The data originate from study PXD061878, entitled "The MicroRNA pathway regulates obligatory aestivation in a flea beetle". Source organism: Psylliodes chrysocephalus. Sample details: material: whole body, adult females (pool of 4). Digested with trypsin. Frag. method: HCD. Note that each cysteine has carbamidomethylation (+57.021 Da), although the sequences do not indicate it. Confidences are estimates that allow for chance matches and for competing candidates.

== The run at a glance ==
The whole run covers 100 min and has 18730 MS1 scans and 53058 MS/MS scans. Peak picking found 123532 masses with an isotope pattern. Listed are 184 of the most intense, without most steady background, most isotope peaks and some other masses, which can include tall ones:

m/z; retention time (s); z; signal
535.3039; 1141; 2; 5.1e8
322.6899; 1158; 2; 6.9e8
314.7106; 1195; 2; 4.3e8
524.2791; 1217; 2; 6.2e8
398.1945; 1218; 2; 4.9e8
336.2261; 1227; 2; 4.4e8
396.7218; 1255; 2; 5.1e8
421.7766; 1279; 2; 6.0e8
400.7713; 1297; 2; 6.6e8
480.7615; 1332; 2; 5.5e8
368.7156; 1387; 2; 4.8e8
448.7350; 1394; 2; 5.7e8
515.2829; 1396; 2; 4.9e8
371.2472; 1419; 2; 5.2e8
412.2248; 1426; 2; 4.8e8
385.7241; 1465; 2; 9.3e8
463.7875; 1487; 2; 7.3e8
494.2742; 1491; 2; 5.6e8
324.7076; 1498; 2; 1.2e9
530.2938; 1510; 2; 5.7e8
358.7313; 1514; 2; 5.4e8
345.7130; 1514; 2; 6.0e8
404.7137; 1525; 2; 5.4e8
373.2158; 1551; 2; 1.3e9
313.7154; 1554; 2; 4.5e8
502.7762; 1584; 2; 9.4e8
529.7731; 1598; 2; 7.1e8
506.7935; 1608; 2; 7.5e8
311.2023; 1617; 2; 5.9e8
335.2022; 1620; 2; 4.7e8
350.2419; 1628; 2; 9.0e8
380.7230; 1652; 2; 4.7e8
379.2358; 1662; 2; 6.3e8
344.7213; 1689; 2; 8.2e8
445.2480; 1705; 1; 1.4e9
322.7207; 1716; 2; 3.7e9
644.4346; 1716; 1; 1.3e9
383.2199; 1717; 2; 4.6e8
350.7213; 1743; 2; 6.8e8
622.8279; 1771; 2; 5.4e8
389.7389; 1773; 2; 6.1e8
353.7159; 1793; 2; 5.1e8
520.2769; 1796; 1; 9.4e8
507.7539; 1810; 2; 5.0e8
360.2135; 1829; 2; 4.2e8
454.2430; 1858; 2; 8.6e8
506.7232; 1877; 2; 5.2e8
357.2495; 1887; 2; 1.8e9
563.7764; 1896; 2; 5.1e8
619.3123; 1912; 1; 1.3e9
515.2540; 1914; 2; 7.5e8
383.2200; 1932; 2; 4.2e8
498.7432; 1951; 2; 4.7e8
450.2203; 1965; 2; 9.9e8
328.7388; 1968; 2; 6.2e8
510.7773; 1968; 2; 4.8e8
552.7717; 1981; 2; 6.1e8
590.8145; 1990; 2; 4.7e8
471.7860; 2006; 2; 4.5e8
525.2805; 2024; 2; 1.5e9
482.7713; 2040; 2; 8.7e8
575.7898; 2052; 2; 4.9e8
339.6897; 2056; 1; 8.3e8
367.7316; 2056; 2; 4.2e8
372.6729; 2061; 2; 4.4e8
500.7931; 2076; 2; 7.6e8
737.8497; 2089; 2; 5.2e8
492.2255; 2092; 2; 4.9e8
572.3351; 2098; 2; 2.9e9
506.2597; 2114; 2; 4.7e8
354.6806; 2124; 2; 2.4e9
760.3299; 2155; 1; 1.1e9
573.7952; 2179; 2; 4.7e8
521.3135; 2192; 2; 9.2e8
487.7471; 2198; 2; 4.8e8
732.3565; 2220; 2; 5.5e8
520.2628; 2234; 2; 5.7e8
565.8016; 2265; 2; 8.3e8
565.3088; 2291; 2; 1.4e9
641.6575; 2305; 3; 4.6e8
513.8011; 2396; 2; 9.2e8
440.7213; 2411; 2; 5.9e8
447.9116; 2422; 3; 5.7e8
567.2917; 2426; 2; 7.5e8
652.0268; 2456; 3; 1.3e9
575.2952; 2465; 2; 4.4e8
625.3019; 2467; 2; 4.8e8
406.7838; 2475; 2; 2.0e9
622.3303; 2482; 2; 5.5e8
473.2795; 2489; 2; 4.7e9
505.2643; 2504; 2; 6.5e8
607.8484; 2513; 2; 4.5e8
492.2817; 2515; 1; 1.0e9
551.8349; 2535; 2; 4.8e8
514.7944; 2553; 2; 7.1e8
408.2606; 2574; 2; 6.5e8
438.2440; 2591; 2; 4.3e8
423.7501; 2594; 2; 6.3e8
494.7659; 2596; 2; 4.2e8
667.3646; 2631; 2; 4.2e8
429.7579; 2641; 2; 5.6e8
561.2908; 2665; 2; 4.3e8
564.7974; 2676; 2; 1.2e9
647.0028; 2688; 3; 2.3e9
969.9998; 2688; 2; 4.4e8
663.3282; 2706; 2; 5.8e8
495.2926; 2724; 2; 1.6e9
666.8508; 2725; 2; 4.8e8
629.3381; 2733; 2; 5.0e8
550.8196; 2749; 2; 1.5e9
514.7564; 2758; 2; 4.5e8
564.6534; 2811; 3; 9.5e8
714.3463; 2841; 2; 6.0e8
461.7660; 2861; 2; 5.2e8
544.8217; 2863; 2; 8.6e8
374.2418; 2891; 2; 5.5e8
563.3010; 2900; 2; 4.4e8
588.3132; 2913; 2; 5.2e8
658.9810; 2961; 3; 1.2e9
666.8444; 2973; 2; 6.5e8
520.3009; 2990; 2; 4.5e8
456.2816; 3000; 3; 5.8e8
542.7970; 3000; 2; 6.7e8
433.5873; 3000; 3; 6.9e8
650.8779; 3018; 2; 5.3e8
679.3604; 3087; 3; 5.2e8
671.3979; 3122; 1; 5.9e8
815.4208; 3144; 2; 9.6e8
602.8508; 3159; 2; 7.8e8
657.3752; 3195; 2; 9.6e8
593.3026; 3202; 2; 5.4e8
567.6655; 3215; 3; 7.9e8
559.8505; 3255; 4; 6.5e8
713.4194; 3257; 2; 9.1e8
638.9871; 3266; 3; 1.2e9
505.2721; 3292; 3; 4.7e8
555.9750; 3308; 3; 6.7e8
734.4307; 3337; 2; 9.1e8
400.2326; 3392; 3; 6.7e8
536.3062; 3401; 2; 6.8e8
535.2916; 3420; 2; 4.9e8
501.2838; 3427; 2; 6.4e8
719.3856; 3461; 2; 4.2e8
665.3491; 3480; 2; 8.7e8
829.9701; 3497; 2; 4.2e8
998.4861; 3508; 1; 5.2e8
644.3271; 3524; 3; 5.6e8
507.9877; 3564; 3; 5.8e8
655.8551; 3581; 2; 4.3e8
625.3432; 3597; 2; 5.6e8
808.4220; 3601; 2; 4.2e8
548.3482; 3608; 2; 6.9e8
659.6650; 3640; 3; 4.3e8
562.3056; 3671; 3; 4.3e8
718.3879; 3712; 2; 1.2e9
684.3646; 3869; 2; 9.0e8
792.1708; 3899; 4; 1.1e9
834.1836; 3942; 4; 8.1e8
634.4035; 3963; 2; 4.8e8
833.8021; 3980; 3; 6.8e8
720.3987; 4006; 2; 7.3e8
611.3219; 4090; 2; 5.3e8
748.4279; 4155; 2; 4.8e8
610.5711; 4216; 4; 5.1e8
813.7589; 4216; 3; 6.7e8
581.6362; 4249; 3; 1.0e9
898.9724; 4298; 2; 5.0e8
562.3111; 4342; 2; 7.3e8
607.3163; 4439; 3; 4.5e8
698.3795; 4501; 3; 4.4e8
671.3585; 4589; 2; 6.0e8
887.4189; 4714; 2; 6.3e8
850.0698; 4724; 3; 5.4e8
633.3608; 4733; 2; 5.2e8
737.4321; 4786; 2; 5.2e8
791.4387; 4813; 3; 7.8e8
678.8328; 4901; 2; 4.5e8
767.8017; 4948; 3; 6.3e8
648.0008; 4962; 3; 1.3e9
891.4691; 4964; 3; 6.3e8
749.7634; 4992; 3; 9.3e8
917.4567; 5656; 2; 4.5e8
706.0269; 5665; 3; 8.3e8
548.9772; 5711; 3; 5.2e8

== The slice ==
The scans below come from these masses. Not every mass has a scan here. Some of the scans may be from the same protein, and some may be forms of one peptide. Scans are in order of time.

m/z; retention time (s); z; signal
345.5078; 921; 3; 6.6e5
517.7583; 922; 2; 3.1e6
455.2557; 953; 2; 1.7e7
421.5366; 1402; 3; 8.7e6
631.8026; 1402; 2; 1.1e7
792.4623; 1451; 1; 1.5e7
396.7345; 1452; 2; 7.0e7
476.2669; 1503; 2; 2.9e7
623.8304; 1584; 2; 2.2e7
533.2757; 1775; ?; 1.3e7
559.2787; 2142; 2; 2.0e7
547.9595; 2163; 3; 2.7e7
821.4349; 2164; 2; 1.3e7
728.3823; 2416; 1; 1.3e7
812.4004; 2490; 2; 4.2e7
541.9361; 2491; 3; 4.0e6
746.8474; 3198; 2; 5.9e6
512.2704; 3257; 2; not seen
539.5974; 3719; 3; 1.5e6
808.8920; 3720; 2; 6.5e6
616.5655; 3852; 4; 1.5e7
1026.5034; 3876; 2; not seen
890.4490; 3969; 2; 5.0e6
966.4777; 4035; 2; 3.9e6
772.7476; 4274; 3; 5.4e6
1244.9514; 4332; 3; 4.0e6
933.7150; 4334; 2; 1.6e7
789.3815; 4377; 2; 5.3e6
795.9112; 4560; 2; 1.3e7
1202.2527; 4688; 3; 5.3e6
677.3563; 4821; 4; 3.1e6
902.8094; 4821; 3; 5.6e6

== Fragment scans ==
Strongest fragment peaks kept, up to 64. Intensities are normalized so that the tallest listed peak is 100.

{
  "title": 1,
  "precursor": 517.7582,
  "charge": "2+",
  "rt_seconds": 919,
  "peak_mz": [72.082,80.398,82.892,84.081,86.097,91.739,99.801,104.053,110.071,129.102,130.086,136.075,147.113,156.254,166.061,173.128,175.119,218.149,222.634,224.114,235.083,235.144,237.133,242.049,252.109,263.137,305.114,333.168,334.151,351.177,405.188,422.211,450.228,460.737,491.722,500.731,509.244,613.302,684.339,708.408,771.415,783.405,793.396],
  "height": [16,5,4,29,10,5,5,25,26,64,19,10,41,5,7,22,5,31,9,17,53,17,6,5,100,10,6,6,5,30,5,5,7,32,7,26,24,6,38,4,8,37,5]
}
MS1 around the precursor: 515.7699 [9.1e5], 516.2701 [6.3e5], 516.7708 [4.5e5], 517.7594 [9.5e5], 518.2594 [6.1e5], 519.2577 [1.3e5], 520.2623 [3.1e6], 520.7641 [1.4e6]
ID: NHVAYTMAK (0.99)
From: Hydroxysteroid dehydrogenase-like protein 2 (PSYICH_LOCUS8619, A0A9P0GF12)
Peak identities: V immonium at 72.082 | K-NH3 immonium at 84.081 | M immonium at 104.053 | H immonium at 110.071 | y1-H2O at 129.102 | y1-NH3 at 130.086 | Y immonium at 136.075 | y1 at 147.113 | y2 at 218.149 | a2 at 224.114 | b2-NH3 at 235.083 | int. HV at 237.133 | b2 at 252.109 | b3-H2O at 333.168 | b3-NH3 at 334.151 | b3 at 351.177 | b4-NH3 at 405.188 | b4 at 422.211 | y8 2+ at 460.737 | prec-NH3 2+ at 509.244 | y5 at 613.302 | y6 at 684.339 | y7 at 783.405

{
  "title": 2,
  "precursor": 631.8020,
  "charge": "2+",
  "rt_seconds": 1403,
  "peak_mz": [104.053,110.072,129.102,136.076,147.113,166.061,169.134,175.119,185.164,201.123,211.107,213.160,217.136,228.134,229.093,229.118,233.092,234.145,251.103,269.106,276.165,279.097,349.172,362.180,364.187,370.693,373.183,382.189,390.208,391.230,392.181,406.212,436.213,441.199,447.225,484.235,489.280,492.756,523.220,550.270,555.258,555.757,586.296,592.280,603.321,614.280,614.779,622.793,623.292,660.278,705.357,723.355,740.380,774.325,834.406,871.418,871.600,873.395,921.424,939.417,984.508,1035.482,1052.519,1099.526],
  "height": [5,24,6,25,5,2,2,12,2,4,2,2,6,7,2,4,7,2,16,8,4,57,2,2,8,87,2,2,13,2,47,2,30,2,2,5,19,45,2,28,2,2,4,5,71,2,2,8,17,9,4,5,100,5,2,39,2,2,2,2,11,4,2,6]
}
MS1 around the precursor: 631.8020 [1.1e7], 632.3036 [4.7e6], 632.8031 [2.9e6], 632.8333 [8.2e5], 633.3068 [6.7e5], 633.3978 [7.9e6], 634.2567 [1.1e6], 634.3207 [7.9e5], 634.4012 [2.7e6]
ID: YDLMHNVNTR (0.99)
From: Hydroxysteroid dehydrogenase-like protein 2 (PSYICH_LOCUS8619, A0A9P0GF12)
Peak identities: M immonium at 104.053 | H immonium at 110.072 | Y immonium at 136.076 | y1 at 175.119 | int. DL-CO at 201.123 | int. DL at 229.118 | a2 at 251.103 | int. MH at 269.106 | y2 at 276.165 | b2 at 279.097 | y6-NH3 2+ at 362.180 | a3 at 364.187 | y6 2+ at 370.693 | y3-NH3 at 373.183 | int. LMH at 382.189 | y3 at 390.208 | b3 at 392.181 | y7 2+ at 436.213 | y4 at 489.280 | y8 2+ at 492.756 | b4 at 523.220 | y9 2+ at 550.270 | y5-NH3 at 586.296 | y5 at 603.321 | prec-H2O 2+ at 622.793 | prec-NH3 2+ at 623.292 | b5 at 660.278 | y6-NH3 at 723.355 | y6 at 740.380 | b6 at 774.325 | y7 at 871.418 | b7 at 873.395 | y8 at 984.508 | y9 at 1099.526

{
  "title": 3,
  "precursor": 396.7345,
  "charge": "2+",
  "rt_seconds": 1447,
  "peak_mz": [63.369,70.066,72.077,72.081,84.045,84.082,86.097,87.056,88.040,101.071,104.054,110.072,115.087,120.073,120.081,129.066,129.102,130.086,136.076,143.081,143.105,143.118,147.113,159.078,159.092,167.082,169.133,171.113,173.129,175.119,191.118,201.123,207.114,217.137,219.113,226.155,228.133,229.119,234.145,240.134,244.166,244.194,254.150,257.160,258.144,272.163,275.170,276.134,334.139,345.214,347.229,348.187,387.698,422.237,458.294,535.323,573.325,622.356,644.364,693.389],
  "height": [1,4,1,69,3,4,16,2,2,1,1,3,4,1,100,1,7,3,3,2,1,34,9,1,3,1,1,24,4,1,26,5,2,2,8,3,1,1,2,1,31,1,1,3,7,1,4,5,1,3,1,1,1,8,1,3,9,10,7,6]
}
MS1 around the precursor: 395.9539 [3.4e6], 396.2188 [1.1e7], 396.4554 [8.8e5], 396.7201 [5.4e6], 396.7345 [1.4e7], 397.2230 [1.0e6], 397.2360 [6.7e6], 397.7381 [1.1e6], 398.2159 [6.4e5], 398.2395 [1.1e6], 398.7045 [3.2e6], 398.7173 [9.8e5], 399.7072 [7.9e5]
ID: VASLFQK (0.99)
From: Hydroxysteroid dehydrogenase-like protein 2 (PSYICH_LOCUS8619, A0A9P0GF12)
Peak identities: V immonium at 72.081 | Q-NH3 immonium at 84.045 | K-NH3 immonium at 84.082 | L/I immonium at 86.097 | Q immonium at 101.071 | F immonium at 120.081 | y1-H2O at 129.102 | y1-NH3 at 130.086 | a2 at 143.118 | y1 at 147.113 | int. AS at 159.078 | b2 at 171.113 | int. SL-CO at 173.129 | int. SL at 201.123 | b3-H2O at 240.134 | y2-H2O at 257.160 | b3 at 258.144 | y2 at 275.170 | int. FQ at 276.134 | y3 at 422.237 | y4 at 535.323 | y5 at 622.356 | y6 at 693.389

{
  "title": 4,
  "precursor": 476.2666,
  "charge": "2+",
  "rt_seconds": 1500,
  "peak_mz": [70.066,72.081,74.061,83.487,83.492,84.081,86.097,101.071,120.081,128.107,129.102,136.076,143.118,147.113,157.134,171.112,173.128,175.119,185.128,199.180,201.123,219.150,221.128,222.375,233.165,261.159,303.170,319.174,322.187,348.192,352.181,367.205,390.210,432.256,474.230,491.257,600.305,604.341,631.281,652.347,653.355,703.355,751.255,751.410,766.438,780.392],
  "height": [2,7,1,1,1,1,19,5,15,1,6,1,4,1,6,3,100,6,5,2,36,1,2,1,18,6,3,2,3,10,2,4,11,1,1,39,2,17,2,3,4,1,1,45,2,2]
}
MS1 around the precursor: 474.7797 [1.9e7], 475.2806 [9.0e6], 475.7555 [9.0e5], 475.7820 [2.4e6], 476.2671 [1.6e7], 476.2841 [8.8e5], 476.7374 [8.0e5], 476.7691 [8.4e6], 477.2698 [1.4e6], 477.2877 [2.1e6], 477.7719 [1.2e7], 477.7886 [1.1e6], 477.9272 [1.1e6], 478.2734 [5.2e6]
ID: TVFITGASR (0.99)
From: Hydroxysteroid dehydrogenase-like protein 2 (PSYICH_LOCUS8619, A0A9P0GF12)
Peak identities: V immonium at 72.081 | a1 at 74.061 | L/I immonium at 86.097 | F immonium at 120.081 | a2 at 173.128 | y1 at 175.119 | b2 at 201.123 | int. FI-CO at 233.165 | int. FI at 261.159 | b3 at 348.192 | y7-H2O 2+ at 367.205 | y4 at 390.210 | y5-NH3 at 474.230 | y5 at 491.257 | y6 at 604.341 | y7 at 751.410

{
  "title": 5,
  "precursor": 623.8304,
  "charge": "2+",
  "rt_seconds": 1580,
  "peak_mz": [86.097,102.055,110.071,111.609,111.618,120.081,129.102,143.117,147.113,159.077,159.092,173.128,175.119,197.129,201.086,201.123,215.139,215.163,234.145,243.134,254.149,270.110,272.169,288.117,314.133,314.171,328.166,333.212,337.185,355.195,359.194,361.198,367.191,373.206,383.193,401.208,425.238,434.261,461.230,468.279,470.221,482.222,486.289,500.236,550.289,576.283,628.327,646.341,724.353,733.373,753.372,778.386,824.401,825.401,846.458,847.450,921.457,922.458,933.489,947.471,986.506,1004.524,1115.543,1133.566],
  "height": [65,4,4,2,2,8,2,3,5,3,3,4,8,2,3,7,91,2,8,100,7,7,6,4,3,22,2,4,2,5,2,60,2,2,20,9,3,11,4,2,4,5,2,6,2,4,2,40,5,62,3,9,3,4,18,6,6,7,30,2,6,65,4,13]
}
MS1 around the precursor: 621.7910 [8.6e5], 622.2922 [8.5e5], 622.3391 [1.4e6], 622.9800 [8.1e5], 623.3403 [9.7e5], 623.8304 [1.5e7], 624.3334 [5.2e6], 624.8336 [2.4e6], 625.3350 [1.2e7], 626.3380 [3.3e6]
ID: IEASISPDTVSK (0.99)
From: Hydroxysteroid dehydrogenase-like protein 2 (PSYICH_LOCUS8619, A0A9P0GF12)
Peak identities: L/I immonium at 86.097 | E immonium at 102.055 | y1-H2O at 129.102 | y1 at 147.113 | int. AS at 159.077 | int. SI-CO at 173.128 | int. EA at 201.086 | int. SI at 201.123 | a2 at 215.139 | y2 at 234.145 | b2 at 243.134 | int. EAS-H2O at 270.110 | int. EAS at 288.117 | int. PDT at 314.133 | b3 at 314.171 | y3 at 333.212 | int. ASIS at 359.194 | y7 2+ at 367.191 | b4-H2O at 383.193 | y4 at 434.261 | int. PDTVS at 500.236 | y6-H2O at 628.327 | y6 at 646.341 | y7 at 733.373 | y8 at 846.458 | y9 at 933.489 | y10-H2O at 986.506 | y10 at 1004.524 | y11 at 1133.566

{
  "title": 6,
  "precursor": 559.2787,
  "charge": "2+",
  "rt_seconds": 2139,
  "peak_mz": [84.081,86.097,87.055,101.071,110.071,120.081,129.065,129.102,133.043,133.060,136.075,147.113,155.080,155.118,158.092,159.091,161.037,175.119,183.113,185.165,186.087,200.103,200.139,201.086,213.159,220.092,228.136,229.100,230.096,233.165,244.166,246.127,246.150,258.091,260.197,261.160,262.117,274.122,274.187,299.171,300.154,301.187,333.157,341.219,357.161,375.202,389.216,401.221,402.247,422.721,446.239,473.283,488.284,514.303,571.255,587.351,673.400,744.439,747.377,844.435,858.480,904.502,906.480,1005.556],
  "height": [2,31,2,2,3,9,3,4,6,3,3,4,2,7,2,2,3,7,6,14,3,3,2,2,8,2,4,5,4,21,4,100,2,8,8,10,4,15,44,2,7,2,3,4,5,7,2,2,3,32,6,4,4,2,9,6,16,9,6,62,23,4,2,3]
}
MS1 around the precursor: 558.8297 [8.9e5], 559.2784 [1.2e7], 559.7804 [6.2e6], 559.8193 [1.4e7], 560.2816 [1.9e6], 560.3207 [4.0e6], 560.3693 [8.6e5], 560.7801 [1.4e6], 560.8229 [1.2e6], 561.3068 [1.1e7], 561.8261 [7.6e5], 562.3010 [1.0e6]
ID: CLPCVVDVR (0.99)
From: Hydroxysteroid dehydrogenase-like protein 2 (PSYICH_LOCUS8619, A0A9P0GF12)
Peak identities: L/I immonium at 86.097 | a1 at 133.043 | y1-NH3 at 158.092 | y1 at 175.119 | int. PC-CO at 230.096 | a2 at 246.127 | int. PC at 258.091 | b2 at 274.122 | y2 at 274.187 | int. PCV at 357.161 | y3 at 389.216 | y7 2+ at 422.721 | y4 at 488.284 | int. PCVVD at 571.255 | y5 at 587.351 | y6 at 747.377 | y7 at 844.435
Another precursor seems to contribute: IFNAISAGVAR, charge 2, m/z 559.82; its peaks: b2 at 261.160 | b3 at 375.202 | y4 at 402.247 | b4 at 446.239 | y5 at 473.283 | y7 at 673.400 | y8 at 744.439 | y9 at 858.480

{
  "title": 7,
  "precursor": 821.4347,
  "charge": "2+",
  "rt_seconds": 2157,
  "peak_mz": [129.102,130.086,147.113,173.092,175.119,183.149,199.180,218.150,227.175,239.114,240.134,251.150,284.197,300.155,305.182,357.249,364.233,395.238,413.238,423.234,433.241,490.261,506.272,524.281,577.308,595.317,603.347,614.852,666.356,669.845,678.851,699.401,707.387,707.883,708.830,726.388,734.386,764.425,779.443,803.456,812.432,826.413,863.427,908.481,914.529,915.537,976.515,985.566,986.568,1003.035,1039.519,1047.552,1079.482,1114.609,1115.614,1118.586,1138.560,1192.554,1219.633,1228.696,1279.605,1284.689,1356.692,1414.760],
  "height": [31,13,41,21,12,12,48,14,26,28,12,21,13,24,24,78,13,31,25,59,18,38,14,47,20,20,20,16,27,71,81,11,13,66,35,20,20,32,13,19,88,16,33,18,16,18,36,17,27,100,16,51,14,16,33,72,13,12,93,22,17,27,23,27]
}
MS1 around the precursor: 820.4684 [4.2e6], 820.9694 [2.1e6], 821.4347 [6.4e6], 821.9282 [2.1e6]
ID: TAIHTAAIEMLGGASAK (0.99)
From: Hydroxysteroid dehydrogenase-like protein 2 (PSYICH_LOCUS8619, A0A9P0GF12)
Peak identities: y1-H2O at 129.102 | y1-NH3 at 130.086 | y1 at 147.113 | b2 at 173.092 | y2 at 218.150 | int. HT at 239.114 | int. IH at 251.150 | y3 at 305.182 | a4 at 395.238 | b4 at 423.234 | y5 at 433.241 | y6 at 490.261 | b5-H2O at 506.272 | b5 at 524.281 | b6-H2O at 577.308 | b6 at 595.317 | y7 at 603.347 | b7 at 666.356 | y14-H2O 2+ at 669.845 | y14 2+ at 678.851 | y15-H2O 2+ at 726.388 | y8 at 734.386 | b8 at 779.443 | prec-H2O 2+ at 812.432 | y9 at 863.427 | b9 at 908.481 | y10 at 976.515 | b10 at 1039.519 | y11 at 1047.552 | y12 at 1118.586 | y13 at 1219.633 | y14 at 1356.692
Another precursor seems to contribute: LLGELEASKENVPIK, charge 2, m/z 820.47; its peaks: b2 at 227.175 | b3 at 284.197 | y3 at 357.249 | b4 at 413.238 | y6 at 699.401 | y8 at 914.529 | y9 at 985.566 | y10 at 1114.609

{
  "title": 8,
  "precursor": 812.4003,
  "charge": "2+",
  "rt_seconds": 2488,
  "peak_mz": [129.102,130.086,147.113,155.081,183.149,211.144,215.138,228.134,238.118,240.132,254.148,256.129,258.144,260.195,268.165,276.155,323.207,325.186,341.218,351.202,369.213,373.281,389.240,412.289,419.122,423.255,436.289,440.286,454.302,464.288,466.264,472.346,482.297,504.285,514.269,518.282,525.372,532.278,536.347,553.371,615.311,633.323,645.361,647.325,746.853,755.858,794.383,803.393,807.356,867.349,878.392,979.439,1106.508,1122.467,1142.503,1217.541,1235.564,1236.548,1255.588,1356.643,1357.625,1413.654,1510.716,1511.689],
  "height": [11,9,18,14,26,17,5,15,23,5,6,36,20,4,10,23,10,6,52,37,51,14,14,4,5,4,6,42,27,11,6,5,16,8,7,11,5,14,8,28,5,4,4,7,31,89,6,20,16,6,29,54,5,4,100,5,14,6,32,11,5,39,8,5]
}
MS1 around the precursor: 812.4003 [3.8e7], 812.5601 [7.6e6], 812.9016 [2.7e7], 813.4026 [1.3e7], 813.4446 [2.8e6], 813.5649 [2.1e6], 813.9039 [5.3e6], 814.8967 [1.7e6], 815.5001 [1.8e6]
ID: LPGTIYTACEEIEK (0.99)
From: Hydroxysteroid dehydrogenase-like protein 2 (PSYICH_LOCUS8619, A0A9P0GF12)
Peak identities: y1-H2O at 129.102 | y1-NH3 at 130.086 | y1 at 147.113 | int. PG at 155.081 | a2 at 183.149 | b2 at 211.144 | int. TI at 215.138 | int. PGT-H2O at 238.118 | int. PGT at 256.129 | y2-H2O at 258.144 | b3 at 268.165 | y2 at 276.155 | a4 at 341.218 | b4-H2O at 351.202 | b4 at 369.213 | y3 at 389.240 | int. CEE at 419.122 | a5 at 454.302 | b5-H2O at 464.288 | b5 at 482.297 | y4 at 518.282 | int. PGTIY at 532.278 | int. PGTIYT at 633.323 | b6 at 645.361 | y5 at 647.325 | y13-H2O 2+ at 746.853 | y13 2+ at 755.858 | prec-H2O 2+ at 803.393 | y6 at 807.356 | y7 at 878.392 | y8 at 979.439 | y9 at 1142.503 | b11-H2O at 1217.541 | b11 at 1235.564 | y10 at 1255.588 | y11 at 1356.643 | y12 at 1413.654 | y13 at 1510.716

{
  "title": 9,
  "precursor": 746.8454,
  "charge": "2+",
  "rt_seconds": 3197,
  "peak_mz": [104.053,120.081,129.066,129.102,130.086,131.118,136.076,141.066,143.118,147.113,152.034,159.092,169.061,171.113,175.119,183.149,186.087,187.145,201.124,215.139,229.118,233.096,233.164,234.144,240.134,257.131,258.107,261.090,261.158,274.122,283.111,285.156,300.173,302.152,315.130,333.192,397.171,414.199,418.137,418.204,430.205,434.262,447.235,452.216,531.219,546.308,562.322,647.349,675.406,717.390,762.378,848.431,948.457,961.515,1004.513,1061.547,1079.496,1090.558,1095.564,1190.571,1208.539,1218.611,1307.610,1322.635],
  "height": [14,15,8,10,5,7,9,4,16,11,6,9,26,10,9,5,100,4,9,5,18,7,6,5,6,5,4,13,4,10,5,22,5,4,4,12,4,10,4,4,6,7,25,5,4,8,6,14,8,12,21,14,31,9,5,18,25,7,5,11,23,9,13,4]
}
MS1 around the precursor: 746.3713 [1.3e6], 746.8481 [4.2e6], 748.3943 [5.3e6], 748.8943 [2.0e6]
ID: GQVEMWDTVNWK (0.99)
From: Eukaryotic translation initiation factor 2A (PSYICH_LOCUS9688, A0A9P0CVC7)
Peak identities: M immonium at 104.053 | y1-H2O at 129.102 | y1-NH3 at 130.086 | y1 at 147.113 | W immonium at 159.092 | b2-NH3 at 169.061 | b2 at 186.087 | int. TV at 201.124 | int. VE at 229.118 | int. EM-CO at 233.096 | int. EM at 261.090 | b3 at 285.156 | y2 at 333.192 | b4-NH3 at 397.171 | b4 at 414.199 | y3-NH3 at 430.205 | y3 at 447.235 | y4 at 546.308 | y5 at 647.349 | y6 at 762.378 | y7 at 948.457 | y8 at 1079.496 | y9 at 1208.539 | y10 at 1307.610
Another precursor seems to contribute: LCQELMSLVNER, charge 2, m/z 746.37; its peaks: y1 at 175.119 | b2 at 274.122 | y3 at 418.204 | y6 at 717.390 | y7 at 848.431 | y8 at 961.515 | y9 at 1090.558 | y10 at 1218.611

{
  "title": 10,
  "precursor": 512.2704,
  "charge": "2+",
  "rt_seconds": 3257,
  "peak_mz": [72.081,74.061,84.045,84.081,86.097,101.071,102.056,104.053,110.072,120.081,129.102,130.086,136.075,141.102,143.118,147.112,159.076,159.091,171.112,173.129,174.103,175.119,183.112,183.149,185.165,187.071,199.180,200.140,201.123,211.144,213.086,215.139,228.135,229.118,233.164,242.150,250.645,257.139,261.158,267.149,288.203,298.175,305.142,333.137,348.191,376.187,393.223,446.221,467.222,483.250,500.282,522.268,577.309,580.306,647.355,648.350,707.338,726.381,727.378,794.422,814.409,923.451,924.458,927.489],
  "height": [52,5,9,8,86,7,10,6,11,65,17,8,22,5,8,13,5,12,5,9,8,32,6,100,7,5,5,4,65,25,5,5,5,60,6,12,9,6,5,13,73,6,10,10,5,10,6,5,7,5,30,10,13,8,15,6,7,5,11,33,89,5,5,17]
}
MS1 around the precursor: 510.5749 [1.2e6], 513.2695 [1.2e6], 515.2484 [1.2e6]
ID: VEFIWNSK selected as M+1 (0.95)
From: Eukaryotic translation initiation factor 2A (PSYICH_LOCUS9688, A0A9P0CVC7)
Peak identities: V immonium at 72.081 | E-H2O immonium at 84.045 | K-NH3 immonium at 84.081 | L/I immonium at 86.097 | E immonium at 102.056 | F immonium at 120.081 | y1-H2O at 129.102 | y1-NH3 at 130.086 | y1 at 147.112 | W immonium at 159.091 | a2 at 201.123 | b2 at 229.118 | y3 at 348.191 | b3 at 376.187 | y5 at 647.355 | y6 at 794.422 | y7 at 923.451 | y7 M+1 at 924.458

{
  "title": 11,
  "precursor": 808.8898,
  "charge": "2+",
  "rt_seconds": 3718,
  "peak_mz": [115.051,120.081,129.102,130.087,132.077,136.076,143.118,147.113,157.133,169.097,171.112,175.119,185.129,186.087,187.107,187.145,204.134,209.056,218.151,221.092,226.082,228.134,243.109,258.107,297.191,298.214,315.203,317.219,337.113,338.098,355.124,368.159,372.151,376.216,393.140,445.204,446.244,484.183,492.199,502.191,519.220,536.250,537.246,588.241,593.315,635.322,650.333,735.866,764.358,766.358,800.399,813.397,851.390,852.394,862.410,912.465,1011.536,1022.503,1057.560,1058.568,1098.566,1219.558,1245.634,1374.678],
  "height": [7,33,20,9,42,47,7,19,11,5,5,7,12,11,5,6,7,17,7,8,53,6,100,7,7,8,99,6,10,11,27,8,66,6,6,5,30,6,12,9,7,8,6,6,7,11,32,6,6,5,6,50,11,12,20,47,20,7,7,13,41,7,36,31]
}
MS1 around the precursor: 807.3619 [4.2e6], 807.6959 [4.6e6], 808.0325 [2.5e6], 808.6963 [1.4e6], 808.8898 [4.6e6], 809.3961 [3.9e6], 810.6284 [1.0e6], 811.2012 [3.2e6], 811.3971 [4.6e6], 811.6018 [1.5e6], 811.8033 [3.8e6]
ID: NQEFSVVYGFMPAK (0.99)
From: Eukaryotic translation initiation factor 2A (PSYICH_LOCUS9688, A0A9P0CVC7)
Peak identities: F immonium at 120.081 | y1-H2O at 129.102 | y1-NH3 at 130.087 | Y immonium at 136.076 | y1 at 147.113 | int. PA at 169.097 | int. SV at 187.107 | y2 at 218.151 | int. YG at 221.092 | b2-NH3 at 226.082 | b2 at 243.109 | int. QE at 258.107 | y3-H2O at 297.191 | y3 at 315.203 | b3-NH3 at 355.124 | int. YGF at 368.159 | b3 at 372.151 | y4 at 446.244 | b4-NH3 at 502.191 | b4 at 519.220 | b5-H2O at 588.241 | y5 at 593.315 | y6 at 650.333 | y7 at 813.397 | y8 at 912.465 | y9 at 1011.536 | y10 at 1098.566 | y11 at 1245.634 | y12 at 1374.678
Another precursor seems to contribute: AIDNYVQMGEDYGLSEVCTQK, charge 3, m/z 807.36; its peaks: b2 at 185.129 | y3 at 376.216 | y4 at 536.250 | y5 at 635.322 | y6 at 764.358 | y7 at 851.390

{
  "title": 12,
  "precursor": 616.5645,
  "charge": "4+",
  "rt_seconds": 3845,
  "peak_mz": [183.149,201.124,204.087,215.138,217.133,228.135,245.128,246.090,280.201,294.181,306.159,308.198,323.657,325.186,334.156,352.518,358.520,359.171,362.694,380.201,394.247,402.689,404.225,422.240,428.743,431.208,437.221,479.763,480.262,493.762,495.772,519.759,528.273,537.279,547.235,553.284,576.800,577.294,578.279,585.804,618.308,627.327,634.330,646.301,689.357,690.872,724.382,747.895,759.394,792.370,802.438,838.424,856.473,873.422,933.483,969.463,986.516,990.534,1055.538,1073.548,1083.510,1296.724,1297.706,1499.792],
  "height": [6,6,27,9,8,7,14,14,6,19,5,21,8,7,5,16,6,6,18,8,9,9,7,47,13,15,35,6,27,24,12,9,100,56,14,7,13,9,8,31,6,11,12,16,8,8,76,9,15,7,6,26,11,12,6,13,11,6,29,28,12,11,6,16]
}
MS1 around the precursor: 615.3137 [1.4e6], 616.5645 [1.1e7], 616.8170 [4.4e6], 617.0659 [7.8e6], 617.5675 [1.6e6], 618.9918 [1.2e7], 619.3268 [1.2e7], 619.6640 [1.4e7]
ID: SNHAHVLNLSPPLNMNPFWFK (0.99)
From: Hydroxysteroid dehydrogenase-like protein 2 (PSYICH_LOCUS8619, A0A9P0GF12)
Peak identities: int. LS at 201.124 | int. PF-CO at 217.133 | int. LN at 228.135 | int. PF at 245.128 | int. NM at 246.090 | y2 at 294.181 | int. FW-CO at 306.159 | int. PPL at 308.198 | b6 2+ at 323.657 | int. PLN at 325.186 | int. FW at 334.156 | b10 3+ at 358.520 | int. NPF at 359.171 | y5 2+ at 362.694 | b7 2+ at 380.201 | int. PPLN at 422.240 | int. PFW at 431.208 | b8 2+ at 437.221 | y3 at 480.262 | b9 2+ at 493.762 | b10-H2O 2+ at 528.273 | b10 2+ at 537.279 | b5 at 547.235 | int. PPLNM at 553.284 | b11-H2O 2+ at 576.800 | b11-NH3 2+ at 577.294 | int. PFWF at 578.279 | b11 2+ at 585.804 | a6 at 618.308 | y4 at 627.327 | b12 2+ at 634.330 | b6 at 646.301 | b13 2+ at 690.872 | y5 at 724.382 | b14 2+ at 747.895 | b7 at 759.394 | y6 at 838.424 | y7 at 969.463 | b9 at 986.516 | b10-H2O at 1055.538 | b10 at 1073.548 | y8 at 1083.510

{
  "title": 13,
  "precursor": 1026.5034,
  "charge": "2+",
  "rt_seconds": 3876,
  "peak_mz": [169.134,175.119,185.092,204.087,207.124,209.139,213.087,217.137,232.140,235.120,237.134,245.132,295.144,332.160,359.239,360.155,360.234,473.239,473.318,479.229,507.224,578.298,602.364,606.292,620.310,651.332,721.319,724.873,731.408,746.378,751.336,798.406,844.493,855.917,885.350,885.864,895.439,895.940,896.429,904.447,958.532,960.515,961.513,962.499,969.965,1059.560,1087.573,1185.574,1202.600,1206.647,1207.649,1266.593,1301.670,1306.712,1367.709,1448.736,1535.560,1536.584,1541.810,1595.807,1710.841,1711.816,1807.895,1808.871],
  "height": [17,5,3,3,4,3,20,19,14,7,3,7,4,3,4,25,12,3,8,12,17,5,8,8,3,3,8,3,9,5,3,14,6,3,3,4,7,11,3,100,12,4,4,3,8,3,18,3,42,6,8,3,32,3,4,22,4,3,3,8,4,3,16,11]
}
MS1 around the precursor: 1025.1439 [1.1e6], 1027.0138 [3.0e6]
ID: LMPDFFVDENLEEIKGR (0.90)
From: Hydroxysteroid dehydrogenase-like protein 2 (PSYICH_LOCUS8619, A0A9P0GF12)
Peak identities: y1 at 175.119 | int. PD-CO at 185.092 | int. PD at 213.087 | a2 at 217.137 | y2 at 232.140 | b2 at 245.132 | int. FF at 295.144 | int. PDF at 360.155 | y3 at 360.234 | y4 at 473.318 | int. PDFF at 507.224 | y5 at 602.364 | int. PDFFV at 606.292 | y11 2+ at 651.332 | int. PDFFVD at 721.319 | y12 2+ at 724.873 | y6 at 731.408 | y13 2+ at 798.406 | y7 at 844.493 | y14 2+ at 855.917 | y15-H2O 2+ at 895.439 | y15-NH3 2+ at 895.940 | y15 2+ at 904.447 | y8 at 958.532 | y16 2+ at 969.965 | y9 at 1087.573 | y10-NH3 at 1185.574 | y10 at 1202.600 | y11 at 1301.670 | y12 at 1448.736 | y13 at 1595.807 | y14 at 1710.841 | y15 at 1807.895

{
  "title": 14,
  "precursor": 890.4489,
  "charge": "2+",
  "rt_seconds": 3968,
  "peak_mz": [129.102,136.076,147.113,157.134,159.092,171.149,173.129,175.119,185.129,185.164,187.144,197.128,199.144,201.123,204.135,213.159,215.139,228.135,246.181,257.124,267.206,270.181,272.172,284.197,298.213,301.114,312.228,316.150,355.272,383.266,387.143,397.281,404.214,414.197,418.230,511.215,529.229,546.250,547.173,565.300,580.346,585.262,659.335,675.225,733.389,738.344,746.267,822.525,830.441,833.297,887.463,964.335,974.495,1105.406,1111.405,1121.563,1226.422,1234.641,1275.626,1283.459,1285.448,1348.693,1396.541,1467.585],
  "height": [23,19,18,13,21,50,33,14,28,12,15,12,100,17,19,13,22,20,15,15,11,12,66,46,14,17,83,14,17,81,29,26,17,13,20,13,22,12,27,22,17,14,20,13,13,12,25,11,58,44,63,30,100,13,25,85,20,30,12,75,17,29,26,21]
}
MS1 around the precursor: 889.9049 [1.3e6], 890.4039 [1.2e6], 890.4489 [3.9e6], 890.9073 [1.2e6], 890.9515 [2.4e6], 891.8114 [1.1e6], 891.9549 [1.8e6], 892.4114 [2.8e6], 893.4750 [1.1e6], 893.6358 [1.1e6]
ID: SSSGLNLFSGPPAFGDVK (0.99)
From: Eukaryotic translation initiation factor 2A (PSYICH_LOCUS9688, A0A9P0CVC7)
Peak identities: y1-H2O at 129.102 | y1 at 147.113 | y2 at 246.181 | b4-H2O at 301.114 | b5-H2O at 414.197 | y4 at 418.230 | b6-NH3 at 529.229 | b6 at 546.250 | y5 at 565.300 | b7 at 659.335 | y7 at 733.389 | y8 at 830.441 | y9 at 887.463 | y10 at 974.495 | y11 at 1121.563 | y12 at 1234.641 | y13 at 1348.693

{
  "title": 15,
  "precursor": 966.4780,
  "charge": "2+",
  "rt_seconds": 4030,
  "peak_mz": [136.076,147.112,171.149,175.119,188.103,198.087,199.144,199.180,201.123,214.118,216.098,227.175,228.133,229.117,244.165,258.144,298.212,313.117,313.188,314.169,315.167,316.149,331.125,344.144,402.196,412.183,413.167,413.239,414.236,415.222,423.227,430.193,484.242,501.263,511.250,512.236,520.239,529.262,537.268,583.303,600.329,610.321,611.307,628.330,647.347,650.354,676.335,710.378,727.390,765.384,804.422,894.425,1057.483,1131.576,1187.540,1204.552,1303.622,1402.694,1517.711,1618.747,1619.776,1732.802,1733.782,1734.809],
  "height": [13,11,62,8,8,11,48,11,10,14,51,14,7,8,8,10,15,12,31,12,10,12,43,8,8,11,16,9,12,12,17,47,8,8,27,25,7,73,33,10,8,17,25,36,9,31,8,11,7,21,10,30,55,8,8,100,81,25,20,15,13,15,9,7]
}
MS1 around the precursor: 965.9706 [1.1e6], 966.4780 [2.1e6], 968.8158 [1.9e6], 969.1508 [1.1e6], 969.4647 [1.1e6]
ID: VVNTDVVFYEDLNFEK selected as M+1 (0.99)
From: Eukaryotic translation initiation factor 2A (PSYICH_LOCUS9688, A0A9P0CVC7)
Peak identities: Y immonium at 136.076 | y1 at 147.112 | a2 at 171.149 | int. NT-CO at 188.103 | int. NT-H2O at 198.087 | b2 at 199.144 | int. DL-CO at 201.123 | int. VN at 214.118 | int. NT at 216.098 | int. LN at 228.133 | int. DL at 229.117 | y2-H2O at 258.144 | int. NTD-H2O at 313.117 | b3 at 313.188 | int. DVV at 314.169 | int. VNT at 315.167 | int. TDV at 316.149 | int. NTD at 331.125 | b4 at 414.236 | int. TDVV at 415.222 | y3 at 423.227 | int. VNTD at 430.193 | b5-H2O at 511.250 | b5-NH3 at 512.236 | y4-NH3 at 520.239 | b5 at 529.262 | y4 at 537.268 | b6-H2O at 610.321 | b6-NH3 at 611.307 | b6 at 628.330 | y5 at 650.354 | b7-NH3 at 710.378 | b7 at 727.390 | y6 at 765.384 | y7 at 894.425 | y8 at 1057.483 | y9-NH3 at 1187.540 | y9 at 1204.552 | y10 at 1303.622 | y11 at 1402.694 | y12 at 1517.711 | y13 at 1618.747 | y14 at 1732.802

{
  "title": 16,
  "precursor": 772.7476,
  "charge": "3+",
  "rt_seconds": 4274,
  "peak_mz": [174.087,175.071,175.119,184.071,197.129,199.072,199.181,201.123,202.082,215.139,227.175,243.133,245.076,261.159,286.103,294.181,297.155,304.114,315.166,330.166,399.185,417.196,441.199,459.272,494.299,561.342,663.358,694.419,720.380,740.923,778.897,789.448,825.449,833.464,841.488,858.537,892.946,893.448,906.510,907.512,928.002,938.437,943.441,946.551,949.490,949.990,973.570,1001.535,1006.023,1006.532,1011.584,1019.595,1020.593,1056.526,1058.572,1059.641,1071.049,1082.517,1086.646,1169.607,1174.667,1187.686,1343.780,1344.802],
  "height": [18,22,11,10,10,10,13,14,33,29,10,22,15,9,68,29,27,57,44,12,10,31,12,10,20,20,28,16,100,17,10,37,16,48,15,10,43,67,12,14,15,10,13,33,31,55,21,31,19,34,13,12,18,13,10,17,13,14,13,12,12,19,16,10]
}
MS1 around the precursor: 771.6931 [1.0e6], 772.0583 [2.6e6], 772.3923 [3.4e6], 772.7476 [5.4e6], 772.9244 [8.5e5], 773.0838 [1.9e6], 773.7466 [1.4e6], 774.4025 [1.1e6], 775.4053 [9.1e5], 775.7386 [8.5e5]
ID: NSIFYNPHGNILLLGGFGNLR (0.99)
From: Eukaryotic translation initiation factor 2A (PSYICH_LOCUS9688, A0A9P0CVC7)
Peak identities: a2 at 174.087 | y1 at 175.119 | b2-H2O at 184.071 | b2 at 202.082 | b3-H2O at 297.155 | b3 at 315.166 | y4 at 459.272 | y6 at 663.358 | y7 at 720.380 | y14 2+ at 740.923 | y15 2+ at 789.448 | y8 at 833.464 | y17 2+ at 928.002 | y9 at 946.551 | b18-NH3 2+ at 949.490 | b18-NH3 2+ M+1 at 949.990 | y18 2+ at 1001.535 | b19-H2O 2+ at 1006.023 | b19-H2O 2+ M+1 at 1006.532 | y10 at 1059.641 | y13 at 1343.780
Another precursor seems to contribute: SSELITQDHEYGLFTVSLFK, charge 3, m/z 772.06; its peaks: b2 at 175.071 | y2 at 294.181 | b3 at 304.114 | b4 at 417.196 | y4 at 494.299 | y7 at 841.488 | y9 at 1011.584

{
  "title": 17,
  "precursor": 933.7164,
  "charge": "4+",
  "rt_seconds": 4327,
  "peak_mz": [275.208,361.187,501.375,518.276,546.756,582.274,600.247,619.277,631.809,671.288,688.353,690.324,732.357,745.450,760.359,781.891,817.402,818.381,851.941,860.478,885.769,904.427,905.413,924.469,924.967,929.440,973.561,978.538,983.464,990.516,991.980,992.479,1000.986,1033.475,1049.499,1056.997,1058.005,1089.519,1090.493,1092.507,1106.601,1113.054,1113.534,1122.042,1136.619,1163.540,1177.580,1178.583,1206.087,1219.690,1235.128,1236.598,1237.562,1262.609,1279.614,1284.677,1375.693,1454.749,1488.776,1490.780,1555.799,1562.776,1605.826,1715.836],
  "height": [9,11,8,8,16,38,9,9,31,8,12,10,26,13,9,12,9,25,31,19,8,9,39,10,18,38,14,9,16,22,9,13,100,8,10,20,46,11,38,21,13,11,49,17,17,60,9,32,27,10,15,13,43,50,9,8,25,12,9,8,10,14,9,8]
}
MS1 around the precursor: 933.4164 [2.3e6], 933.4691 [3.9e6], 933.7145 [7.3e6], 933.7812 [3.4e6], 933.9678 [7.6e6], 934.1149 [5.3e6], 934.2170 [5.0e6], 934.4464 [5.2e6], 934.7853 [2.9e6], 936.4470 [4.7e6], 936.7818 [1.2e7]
ID: KPDIMADSAYAVLIQNPSTCTGNFYIDEDILKK selected as M+1 (0.99)
From: Hydroxysteroid dehydrogenase-like protein 2 (PSYICH_LOCUS8619, A0A9P0GF12)
Peak identities: y2 at 275.208 | y4 at 501.375 | b10 2+ at 546.756 | b11 2+ at 582.274 | b12 2+ at 631.809 | b13 2+ at 688.353 | y6 at 745.450 | y7 at 860.478 | b9 at 929.440 | y8 at 973.561 | y17-H2O 2+ at 991.980 | y17-NH3 2+ at 992.479 | y17 2+ at 1000.986 | y18 2+ at 1058.005 | b10 at 1092.507 | y19-NH3 2+ at 1113.534 | y19 2+ at 1122.042 | y9 at 1136.619 | b11 at 1163.540 | y20 2+ at 1178.583 | y21 2+ at 1235.128 | b12 at 1262.609 | b13 at 1375.693 | y12 at 1454.749 | b14 at 1488.776 | y13 at 1555.799 | y14 at 1715.836

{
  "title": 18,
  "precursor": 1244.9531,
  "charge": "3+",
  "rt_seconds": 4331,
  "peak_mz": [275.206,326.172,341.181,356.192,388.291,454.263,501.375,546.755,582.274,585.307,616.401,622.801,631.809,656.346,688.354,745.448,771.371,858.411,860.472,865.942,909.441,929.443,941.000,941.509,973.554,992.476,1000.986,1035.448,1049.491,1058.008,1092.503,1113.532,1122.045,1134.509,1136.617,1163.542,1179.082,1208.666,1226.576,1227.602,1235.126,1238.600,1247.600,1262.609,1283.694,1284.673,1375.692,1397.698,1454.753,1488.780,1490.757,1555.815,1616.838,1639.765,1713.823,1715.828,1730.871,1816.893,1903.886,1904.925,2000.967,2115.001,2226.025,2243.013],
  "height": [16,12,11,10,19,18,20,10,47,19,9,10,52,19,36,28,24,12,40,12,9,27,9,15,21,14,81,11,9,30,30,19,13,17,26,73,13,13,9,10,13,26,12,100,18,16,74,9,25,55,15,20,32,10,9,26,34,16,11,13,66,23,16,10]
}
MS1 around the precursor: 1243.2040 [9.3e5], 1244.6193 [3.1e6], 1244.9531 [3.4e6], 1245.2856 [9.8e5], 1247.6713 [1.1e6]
ID: KPDIMADSAYAVLIQNPSTCTGNFYIDEDILKK selected as M+2 (0.99)
From: Hydroxysteroid dehydrogenase-like protein 2 (PSYICH_LOCUS8619, A0A9P0GF12)
Peak identities: y2 at 275.206 | int. PDI at 326.172 | b3 at 341.181 | int. IQN at 356.192 | y3 at 388.291 | b4 at 454.263 | y4 at 501.375 | b10 2+ at 546.755 | b11 2+ at 582.274 | b5 at 585.307 | y5 at 616.401 | b12-H2O 2+ at 622.801 | b12 2+ at 631.809 | b6 at 656.346 | b13 2+ at 688.354 | y6 at 745.448 | b7 at 771.371 | b8 at 858.411 | y7 at 860.472 | b16 2+ at 865.942 | b9 at 929.443 | y8 at 973.554 | y17-NH3 2+ at 992.476 | y17 2+ at 1000.986 | y18-NH3 2+ at 1049.491 | y18 2+ at 1058.008 | b10 at 1092.503 | y19-NH3 2+ at 1113.532 | y19 2+ at 1122.045 | y9 at 1136.617 | b11 at 1163.542 | y21 2+ at 1235.126 | prec-NH3 3+ at 1238.600 | b12 at 1262.609 | y10 at 1283.694 | y22 2+ at 1284.673 | b13 at 1375.692 | y12 at 1454.753 | b14 at 1488.780 | y13 at 1555.815 | b15 at 1616.838 | y14 at 1715.828 | b16 at 1730.871 | y15 at 1816.893 | y16 at 1903.886 | y17 at 2000.967 | y18 at 2115.001 | y19-NH3 at 2226.025

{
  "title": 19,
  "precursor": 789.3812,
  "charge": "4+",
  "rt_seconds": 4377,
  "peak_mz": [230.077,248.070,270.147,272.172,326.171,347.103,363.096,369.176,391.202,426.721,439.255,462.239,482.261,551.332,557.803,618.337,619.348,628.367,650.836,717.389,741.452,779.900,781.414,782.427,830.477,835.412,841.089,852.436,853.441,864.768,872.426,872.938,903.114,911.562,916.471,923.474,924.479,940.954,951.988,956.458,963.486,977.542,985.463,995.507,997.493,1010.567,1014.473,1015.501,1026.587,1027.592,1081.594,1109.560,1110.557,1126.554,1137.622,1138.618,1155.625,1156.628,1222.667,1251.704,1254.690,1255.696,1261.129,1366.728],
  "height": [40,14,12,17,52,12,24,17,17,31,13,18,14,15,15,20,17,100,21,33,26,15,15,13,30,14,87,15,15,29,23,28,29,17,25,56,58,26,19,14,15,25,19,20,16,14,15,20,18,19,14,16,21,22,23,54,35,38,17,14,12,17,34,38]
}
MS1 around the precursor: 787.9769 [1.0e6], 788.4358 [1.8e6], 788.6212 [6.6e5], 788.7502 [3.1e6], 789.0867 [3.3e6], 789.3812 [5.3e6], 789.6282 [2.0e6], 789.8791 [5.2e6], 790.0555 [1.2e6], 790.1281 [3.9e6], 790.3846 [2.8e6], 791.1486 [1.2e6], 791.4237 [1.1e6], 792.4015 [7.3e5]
ID: ISSCDAPDTTLLHWAADGEHFLTATTAPR (0.99)
From: Eukaryotic translation initiation factor 2A (PSYICH_LOCUS9688, A0A9P0CVC7)
Peak identities: b3-H2O at 270.147 | y2 at 272.172 | int. CDA at 347.103 | int. SCD at 363.096 | y10 2+ at 557.803 | y12 2+ at 650.836 | y7 at 717.389 | y8 at 830.477 | y23 3+ at 841.089 | y24 3+ at 864.768 | y16 2+ at 872.426 | y25 3+ at 903.114 | y17 2+ at 940.954 | y26 3+ at 956.458 | y9 at 977.542 | y27 3+ at 985.463 | y18 2+ at 997.493 | y28 3+ at 1014.473 | y23 2+ at 1261.129

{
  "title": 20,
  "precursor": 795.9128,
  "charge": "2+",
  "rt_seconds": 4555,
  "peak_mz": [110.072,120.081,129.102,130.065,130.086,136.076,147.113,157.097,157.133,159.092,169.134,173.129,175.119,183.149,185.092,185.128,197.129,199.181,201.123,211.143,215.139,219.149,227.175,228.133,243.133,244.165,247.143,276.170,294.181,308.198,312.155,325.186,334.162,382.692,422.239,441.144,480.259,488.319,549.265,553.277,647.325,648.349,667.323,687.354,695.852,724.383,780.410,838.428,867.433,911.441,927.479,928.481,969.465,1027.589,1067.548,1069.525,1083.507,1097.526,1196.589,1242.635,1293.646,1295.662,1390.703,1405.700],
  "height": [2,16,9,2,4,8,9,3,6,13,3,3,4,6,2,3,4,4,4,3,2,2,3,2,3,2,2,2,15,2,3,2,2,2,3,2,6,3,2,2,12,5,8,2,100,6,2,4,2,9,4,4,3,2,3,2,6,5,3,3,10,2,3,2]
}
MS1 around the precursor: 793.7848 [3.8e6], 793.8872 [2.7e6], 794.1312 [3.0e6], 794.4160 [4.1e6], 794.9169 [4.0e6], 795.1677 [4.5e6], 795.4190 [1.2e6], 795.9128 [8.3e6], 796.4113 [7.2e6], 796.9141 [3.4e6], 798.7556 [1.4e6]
Relative to scan 12, the neutral mass is about 872.42 Da lighter. Recurring here: that scan's y2, y3, y5, y6, y7 and y8. Shifted by that mass: scan 12's b10 to 201.123 (b2 here).
ID: LSPPLNMNPFWFK (0.99)
From: Hydroxysteroid dehydrogenase-like protein 2 (PSYICH_LOCUS8619, A0A9P0GF12)
Peak identities: F immonium at 120.081 | y1-H2O at 129.102 | y1-NH3 at 130.086 | y1 at 147.113 | int. SP-CO at 157.097 | W immonium at 159.092 | a2 at 173.129 | int. PL-CO at 183.149 | int. SP at 185.092 | b2 at 201.123 | int. PL at 211.143 | int. LN at 228.133 | y2-H2O at 276.170 | y2 at 294.181 | int. PPL at 308.198 | int. PLN at 325.186 | int. PPLN at 422.239 | y3 at 480.259 | int. PPLNM at 553.277 | y10 2+ at 647.325 | int. PPLNMN at 667.323 | y11 2+ at 695.852 | y5 at 724.383 | y6 at 838.428 | b8 at 867.433 | y7 at 969.465 | y8 at 1083.507 | y9 at 1196.589 | y10 at 1293.646 | y11 at 1390.703

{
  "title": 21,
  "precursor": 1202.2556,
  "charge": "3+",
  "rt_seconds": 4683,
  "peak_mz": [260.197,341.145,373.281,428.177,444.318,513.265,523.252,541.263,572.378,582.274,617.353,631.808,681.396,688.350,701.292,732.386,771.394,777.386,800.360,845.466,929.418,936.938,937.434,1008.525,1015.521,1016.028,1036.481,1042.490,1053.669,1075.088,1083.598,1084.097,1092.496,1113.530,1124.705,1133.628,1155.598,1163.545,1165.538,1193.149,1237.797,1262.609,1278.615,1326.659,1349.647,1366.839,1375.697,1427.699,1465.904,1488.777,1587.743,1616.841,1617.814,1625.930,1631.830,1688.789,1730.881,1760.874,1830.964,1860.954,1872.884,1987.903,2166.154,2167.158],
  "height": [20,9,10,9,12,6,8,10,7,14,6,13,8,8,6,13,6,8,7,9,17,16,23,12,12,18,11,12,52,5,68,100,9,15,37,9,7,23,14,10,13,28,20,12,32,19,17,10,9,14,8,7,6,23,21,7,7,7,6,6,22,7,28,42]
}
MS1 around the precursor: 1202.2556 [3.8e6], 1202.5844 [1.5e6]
ID: KPDIMADSAYAVLIQNPSTCTGNFYIDEDILK selected as M+2 (0.98)
From: Hydroxysteroid dehydrogenase-like protein 2 (PSYICH_LOCUS8619, A0A9P0GF12)
Peak identities: y2 at 260.197 | y3 at 373.281 | b11 2+ at 582.274 | y5 at 617.353 | b12 2+ at 631.808 | b13 2+ at 688.350 | y6 at 732.386 | y7 at 845.466 | y16 2+ at 936.938 | y16 2+ M+1 at 937.434 | y8 at 1008.525 | b10 at 1092.496 | y9 at 1155.598 | b11 at 1163.545 | b12 at 1262.609 | y11 at 1326.659 | b13 at 1375.697 | y12 at 1427.699 | b14 at 1488.777 | y13 at 1587.743 | b15 at 1616.841 | y14 at 1688.789 | b16 at 1730.881 | y16 at 1872.884

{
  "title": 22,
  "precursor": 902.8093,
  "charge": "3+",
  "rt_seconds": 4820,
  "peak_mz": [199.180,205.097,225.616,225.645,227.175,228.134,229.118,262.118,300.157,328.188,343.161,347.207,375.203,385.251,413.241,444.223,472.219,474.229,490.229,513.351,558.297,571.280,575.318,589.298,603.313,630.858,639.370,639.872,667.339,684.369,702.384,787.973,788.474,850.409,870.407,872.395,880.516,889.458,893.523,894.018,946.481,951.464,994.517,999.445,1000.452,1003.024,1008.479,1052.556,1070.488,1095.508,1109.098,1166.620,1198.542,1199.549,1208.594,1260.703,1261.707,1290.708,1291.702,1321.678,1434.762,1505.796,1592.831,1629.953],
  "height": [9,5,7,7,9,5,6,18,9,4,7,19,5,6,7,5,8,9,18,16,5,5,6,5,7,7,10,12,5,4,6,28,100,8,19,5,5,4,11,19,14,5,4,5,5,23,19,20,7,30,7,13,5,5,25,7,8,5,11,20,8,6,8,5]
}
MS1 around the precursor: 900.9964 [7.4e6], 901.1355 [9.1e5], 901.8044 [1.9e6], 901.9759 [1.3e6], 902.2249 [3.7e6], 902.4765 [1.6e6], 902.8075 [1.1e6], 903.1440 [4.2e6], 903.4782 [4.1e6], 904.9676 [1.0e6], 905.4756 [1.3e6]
ID: FGGIDIVINNASAIILSGTGETEMKR (0.99)
From: Hydroxysteroid dehydrogenase-like protein 2 (PSYICH_LOCUS8619, A0A9P0GF12)
Peak identities: b2 at 205.097 | int. GGI at 228.134 | b3 at 262.118 | int. DIV at 328.188 | int. GGID at 343.161 | a4 at 347.207 | b4 at 375.203 | b5-H2O at 472.219 | b5 at 490.229 | a6 at 575.318 | b6 at 603.313 | b7-H2O at 684.369 | b7 at 702.384 | y7 at 850.409 | y17 2+ at 889.458 | y18 2+ at 946.481 | y8 at 951.464 | y19-NH3 2+ at 994.517 | y19 2+ at 1003.024 | y9 at 1008.479 | y20 2+ at 1052.556 | y10 at 1095.508 | y21 2+ at 1109.098 | y22 2+ at 1166.620 | y11 at 1208.594 | y12 at 1321.678 | y13 at 1434.762 | y14 at 1505.796 | y15 at 1592.831

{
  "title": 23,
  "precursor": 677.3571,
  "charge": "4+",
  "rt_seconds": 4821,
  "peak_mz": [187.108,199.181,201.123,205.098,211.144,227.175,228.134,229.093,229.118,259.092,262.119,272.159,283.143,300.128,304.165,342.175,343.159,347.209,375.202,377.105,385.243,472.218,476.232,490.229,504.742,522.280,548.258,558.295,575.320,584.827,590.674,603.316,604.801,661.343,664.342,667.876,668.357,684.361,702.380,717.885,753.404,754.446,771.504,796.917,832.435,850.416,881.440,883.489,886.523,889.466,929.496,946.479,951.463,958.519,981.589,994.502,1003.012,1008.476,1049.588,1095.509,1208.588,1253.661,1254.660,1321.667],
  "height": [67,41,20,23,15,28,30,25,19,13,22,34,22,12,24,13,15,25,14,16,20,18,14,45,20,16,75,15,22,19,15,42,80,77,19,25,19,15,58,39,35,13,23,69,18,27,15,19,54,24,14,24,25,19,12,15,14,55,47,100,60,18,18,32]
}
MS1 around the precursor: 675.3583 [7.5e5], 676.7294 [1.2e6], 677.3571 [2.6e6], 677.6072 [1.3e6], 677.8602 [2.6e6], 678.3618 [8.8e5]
Same neutral mass as scan 22, in a different charge state and at about the same time. Recurring here: that scan's y8, y9, y10, y11, y12, y17 2+, y18 2+ and y19 2+.
ID: FGGIDIVINNASAIILSGTGETEMKR (0.99)
From: Hydroxysteroid dehydrogenase-like protein 2 (PSYICH_LOCUS8619, A0A9P0GF12)
Peak identities: int. II-CO at 199.181 | int. LS at 201.123 | b2 at 205.098 | int. II at 227.175 | int. IN at 228.134 | int. NN at 229.093 | int. ID at 229.118 | b3 at 262.119 | int. SAI at 272.159 | int. NNA at 300.128 | int. INN at 342.175 | int. GGID at 343.159 | a4 at 347.209 | b4 at 375.202 | int. SAII at 385.243 | b5-H2O at 472.218 | y8 2+ at 476.232 | b5 at 490.229 | y9 2+ at 504.742 | y10 2+ at 548.258 | a6 at 575.320 | b6 at 603.316 | y11 2+ at 604.801 | y12 2+ at 661.343 | y5 at 664.342 | b7-H2O at 684.361 | b7 at 702.380 | y13 2+ at 717.885 | y14 2+ at 753.404 | y15 2+ at 796.917 | y16 2+ at 832.435 | y7 at 850.416 | y17 2+ at 889.466 | b9 at 929.496 | y18 2+ at 946.479 | y8 at 951.463 | y19-NH3 2+ at 994.502 | y19 2+ at 1003.012 | y9 at 1008.476 | y10 at 1095.509 | y11 at 1208.588 | b13-H2O at 1254.660 | y12 at 1321.667

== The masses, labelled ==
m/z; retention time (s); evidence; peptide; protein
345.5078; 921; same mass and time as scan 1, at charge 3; NHVAYTMAK; Hydroxysteroid dehydrogenase-like protein 2 (A0A9P0GF12)
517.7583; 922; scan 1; NHVAYTMAK; Hydroxysteroid dehydrogenase-like protein 2 (A0A9P0GF12)
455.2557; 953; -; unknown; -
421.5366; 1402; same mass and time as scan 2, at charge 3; YDLMHNVNTR; Hydroxysteroid dehydrogenase-like protein 2 (A0A9P0GF12)
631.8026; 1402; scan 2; YDLMHNVNTR; Hydroxysteroid dehydrogenase-like protein 2 (A0A9P0GF12)
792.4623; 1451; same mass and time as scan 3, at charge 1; VASLFQK; Hydroxysteroid dehydrogenase-like protein 2 (A0A9P0GF12)
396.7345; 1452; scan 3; VASLFQK; Hydroxysteroid dehydrogenase-like protein 2 (A0A9P0GF12)
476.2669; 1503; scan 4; TVFITGASR; Hydroxysteroid dehydrogenase-like protein 2 (A0A9P0GF12)
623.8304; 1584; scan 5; IEASISPDTVSK; Hydroxysteroid dehydrogenase-like protein 2 (A0A9P0GF12)
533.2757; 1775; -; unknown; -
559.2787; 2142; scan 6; CLPCVVDVR; Hydroxysteroid dehydrogenase-like protein 2 (A0A9P0GF12)
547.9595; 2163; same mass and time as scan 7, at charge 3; TAIHTAAIEMLGGASAK; Hydroxysteroid dehydrogenase-like protein 2 (A0A9P0GF12)
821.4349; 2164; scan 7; TAIHTAAIEMLGGASAK; Hydroxysteroid dehydrogenase-like protein 2 (A0A9P0GF12)
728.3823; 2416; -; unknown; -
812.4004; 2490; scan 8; LPGTIYTACEEIEK; Hydroxysteroid dehydrogenase-like protein 2 (A0A9P0GF12)
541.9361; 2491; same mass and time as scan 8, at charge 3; LPGTIYTACEEIEK; Hydroxysteroid dehydrogenase-like protein 2 (A0A9P0GF12)
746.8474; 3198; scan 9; GQVEMWDTVNWK; Eukaryotic translation initiation factor 2A (A0A9P0CVC7)
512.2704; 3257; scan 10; VEFIWNSK selected as M+1; Eukaryotic translation initiation factor 2A (A0A9P0CVC7)
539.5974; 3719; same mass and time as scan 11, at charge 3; NQEFSVVYGFMPAK; Eukaryotic translation initiation factor 2A (A0A9P0CVC7)
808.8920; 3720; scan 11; NQEFSVVYGFMPAK; Eukaryotic translation initiation factor 2A (A0A9P0CVC7)
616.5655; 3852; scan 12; SNHAHVLNLSPPLNMNPFWFK; Hydroxysteroid dehydrogenase-like protein 2 (A0A9P0GF12)
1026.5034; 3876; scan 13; LMPDFFVDENLEEIKGR; Hydroxysteroid dehydrogenase-like protein 2 (A0A9P0GF12)
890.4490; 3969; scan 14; SSSGLNLFSGPPAFGDVK; Eukaryotic translation initiation factor 2A (A0A9P0CVC7)
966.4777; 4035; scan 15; VVNTDVVFYEDLNFEK selected as M+1; Eukaryotic translation initiation factor 2A (A0A9P0CVC7)
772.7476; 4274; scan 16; NSIFYNPHGNILLLGGFGNLR; Eukaryotic translation initiation factor 2A (A0A9P0CVC7)
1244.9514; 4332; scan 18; KPDIMADSAYAVLIQNPSTCTGNFYIDEDILKK selected as M+2; Hydroxysteroid dehydrogenase-like protein 2 (A0A9P0GF12)
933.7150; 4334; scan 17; KPDIMADSAYAVLIQNPSTCTGNFYIDEDILKK selected as M+1; Hydroxysteroid dehydrogenase-like protein 2 (A0A9P0GF12)
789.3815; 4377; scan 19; ISSCDAPDTTLLHWAADGEHFLTATTAPR; Eukaryotic translation initiation factor 2A (A0A9P0CVC7)
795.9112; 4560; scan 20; LSPPLNMNPFWFK; Hydroxysteroid dehydrogenase-like protein 2 (A0A9P0GF12)
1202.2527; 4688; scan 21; KPDIMADSAYAVLIQNPSTCTGNFYIDEDILK selected as M+2; Hydroxysteroid dehydrogenase-like protein 2 (A0A9P0GF12)
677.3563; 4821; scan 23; FGGIDIVINNASAIILSGTGETEMKR; Hydroxysteroid dehydrogenase-like protein 2 (A0A9P0GF12)
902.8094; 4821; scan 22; FGGIDIVINNASAIILSGTGETEMKR; Hydroxysteroid dehydrogenase-like protein 2 (A0A9P0GF12)

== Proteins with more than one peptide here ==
- Scans 1, 2, 3, 4, 5, 6, 7, 8, 12, 13, 17, 18, 20, 21, 22 and 23: 14 peptides of Hydroxysteroid dehydrogenase-like protein 2 (PSYICH_LOCUS8619, A0A9P0GF12). These scans cover residues 11-19, 49-62, 67-75, 91-126, 142-171, 199-215, 220-252, 271-287 and 308-326 of its 416 residues.
- Scans 9, 10, 11, 14, 15, 16 and 19: 7 peptides of Eukaryotic translation initiation factor 2A (PSYICH_LOCUS9688, A0A9P0CVC7). These scans cover residues 9-26, 142-157, 220-227, 281-294, 314-346 and 348-376 of its 567 residues.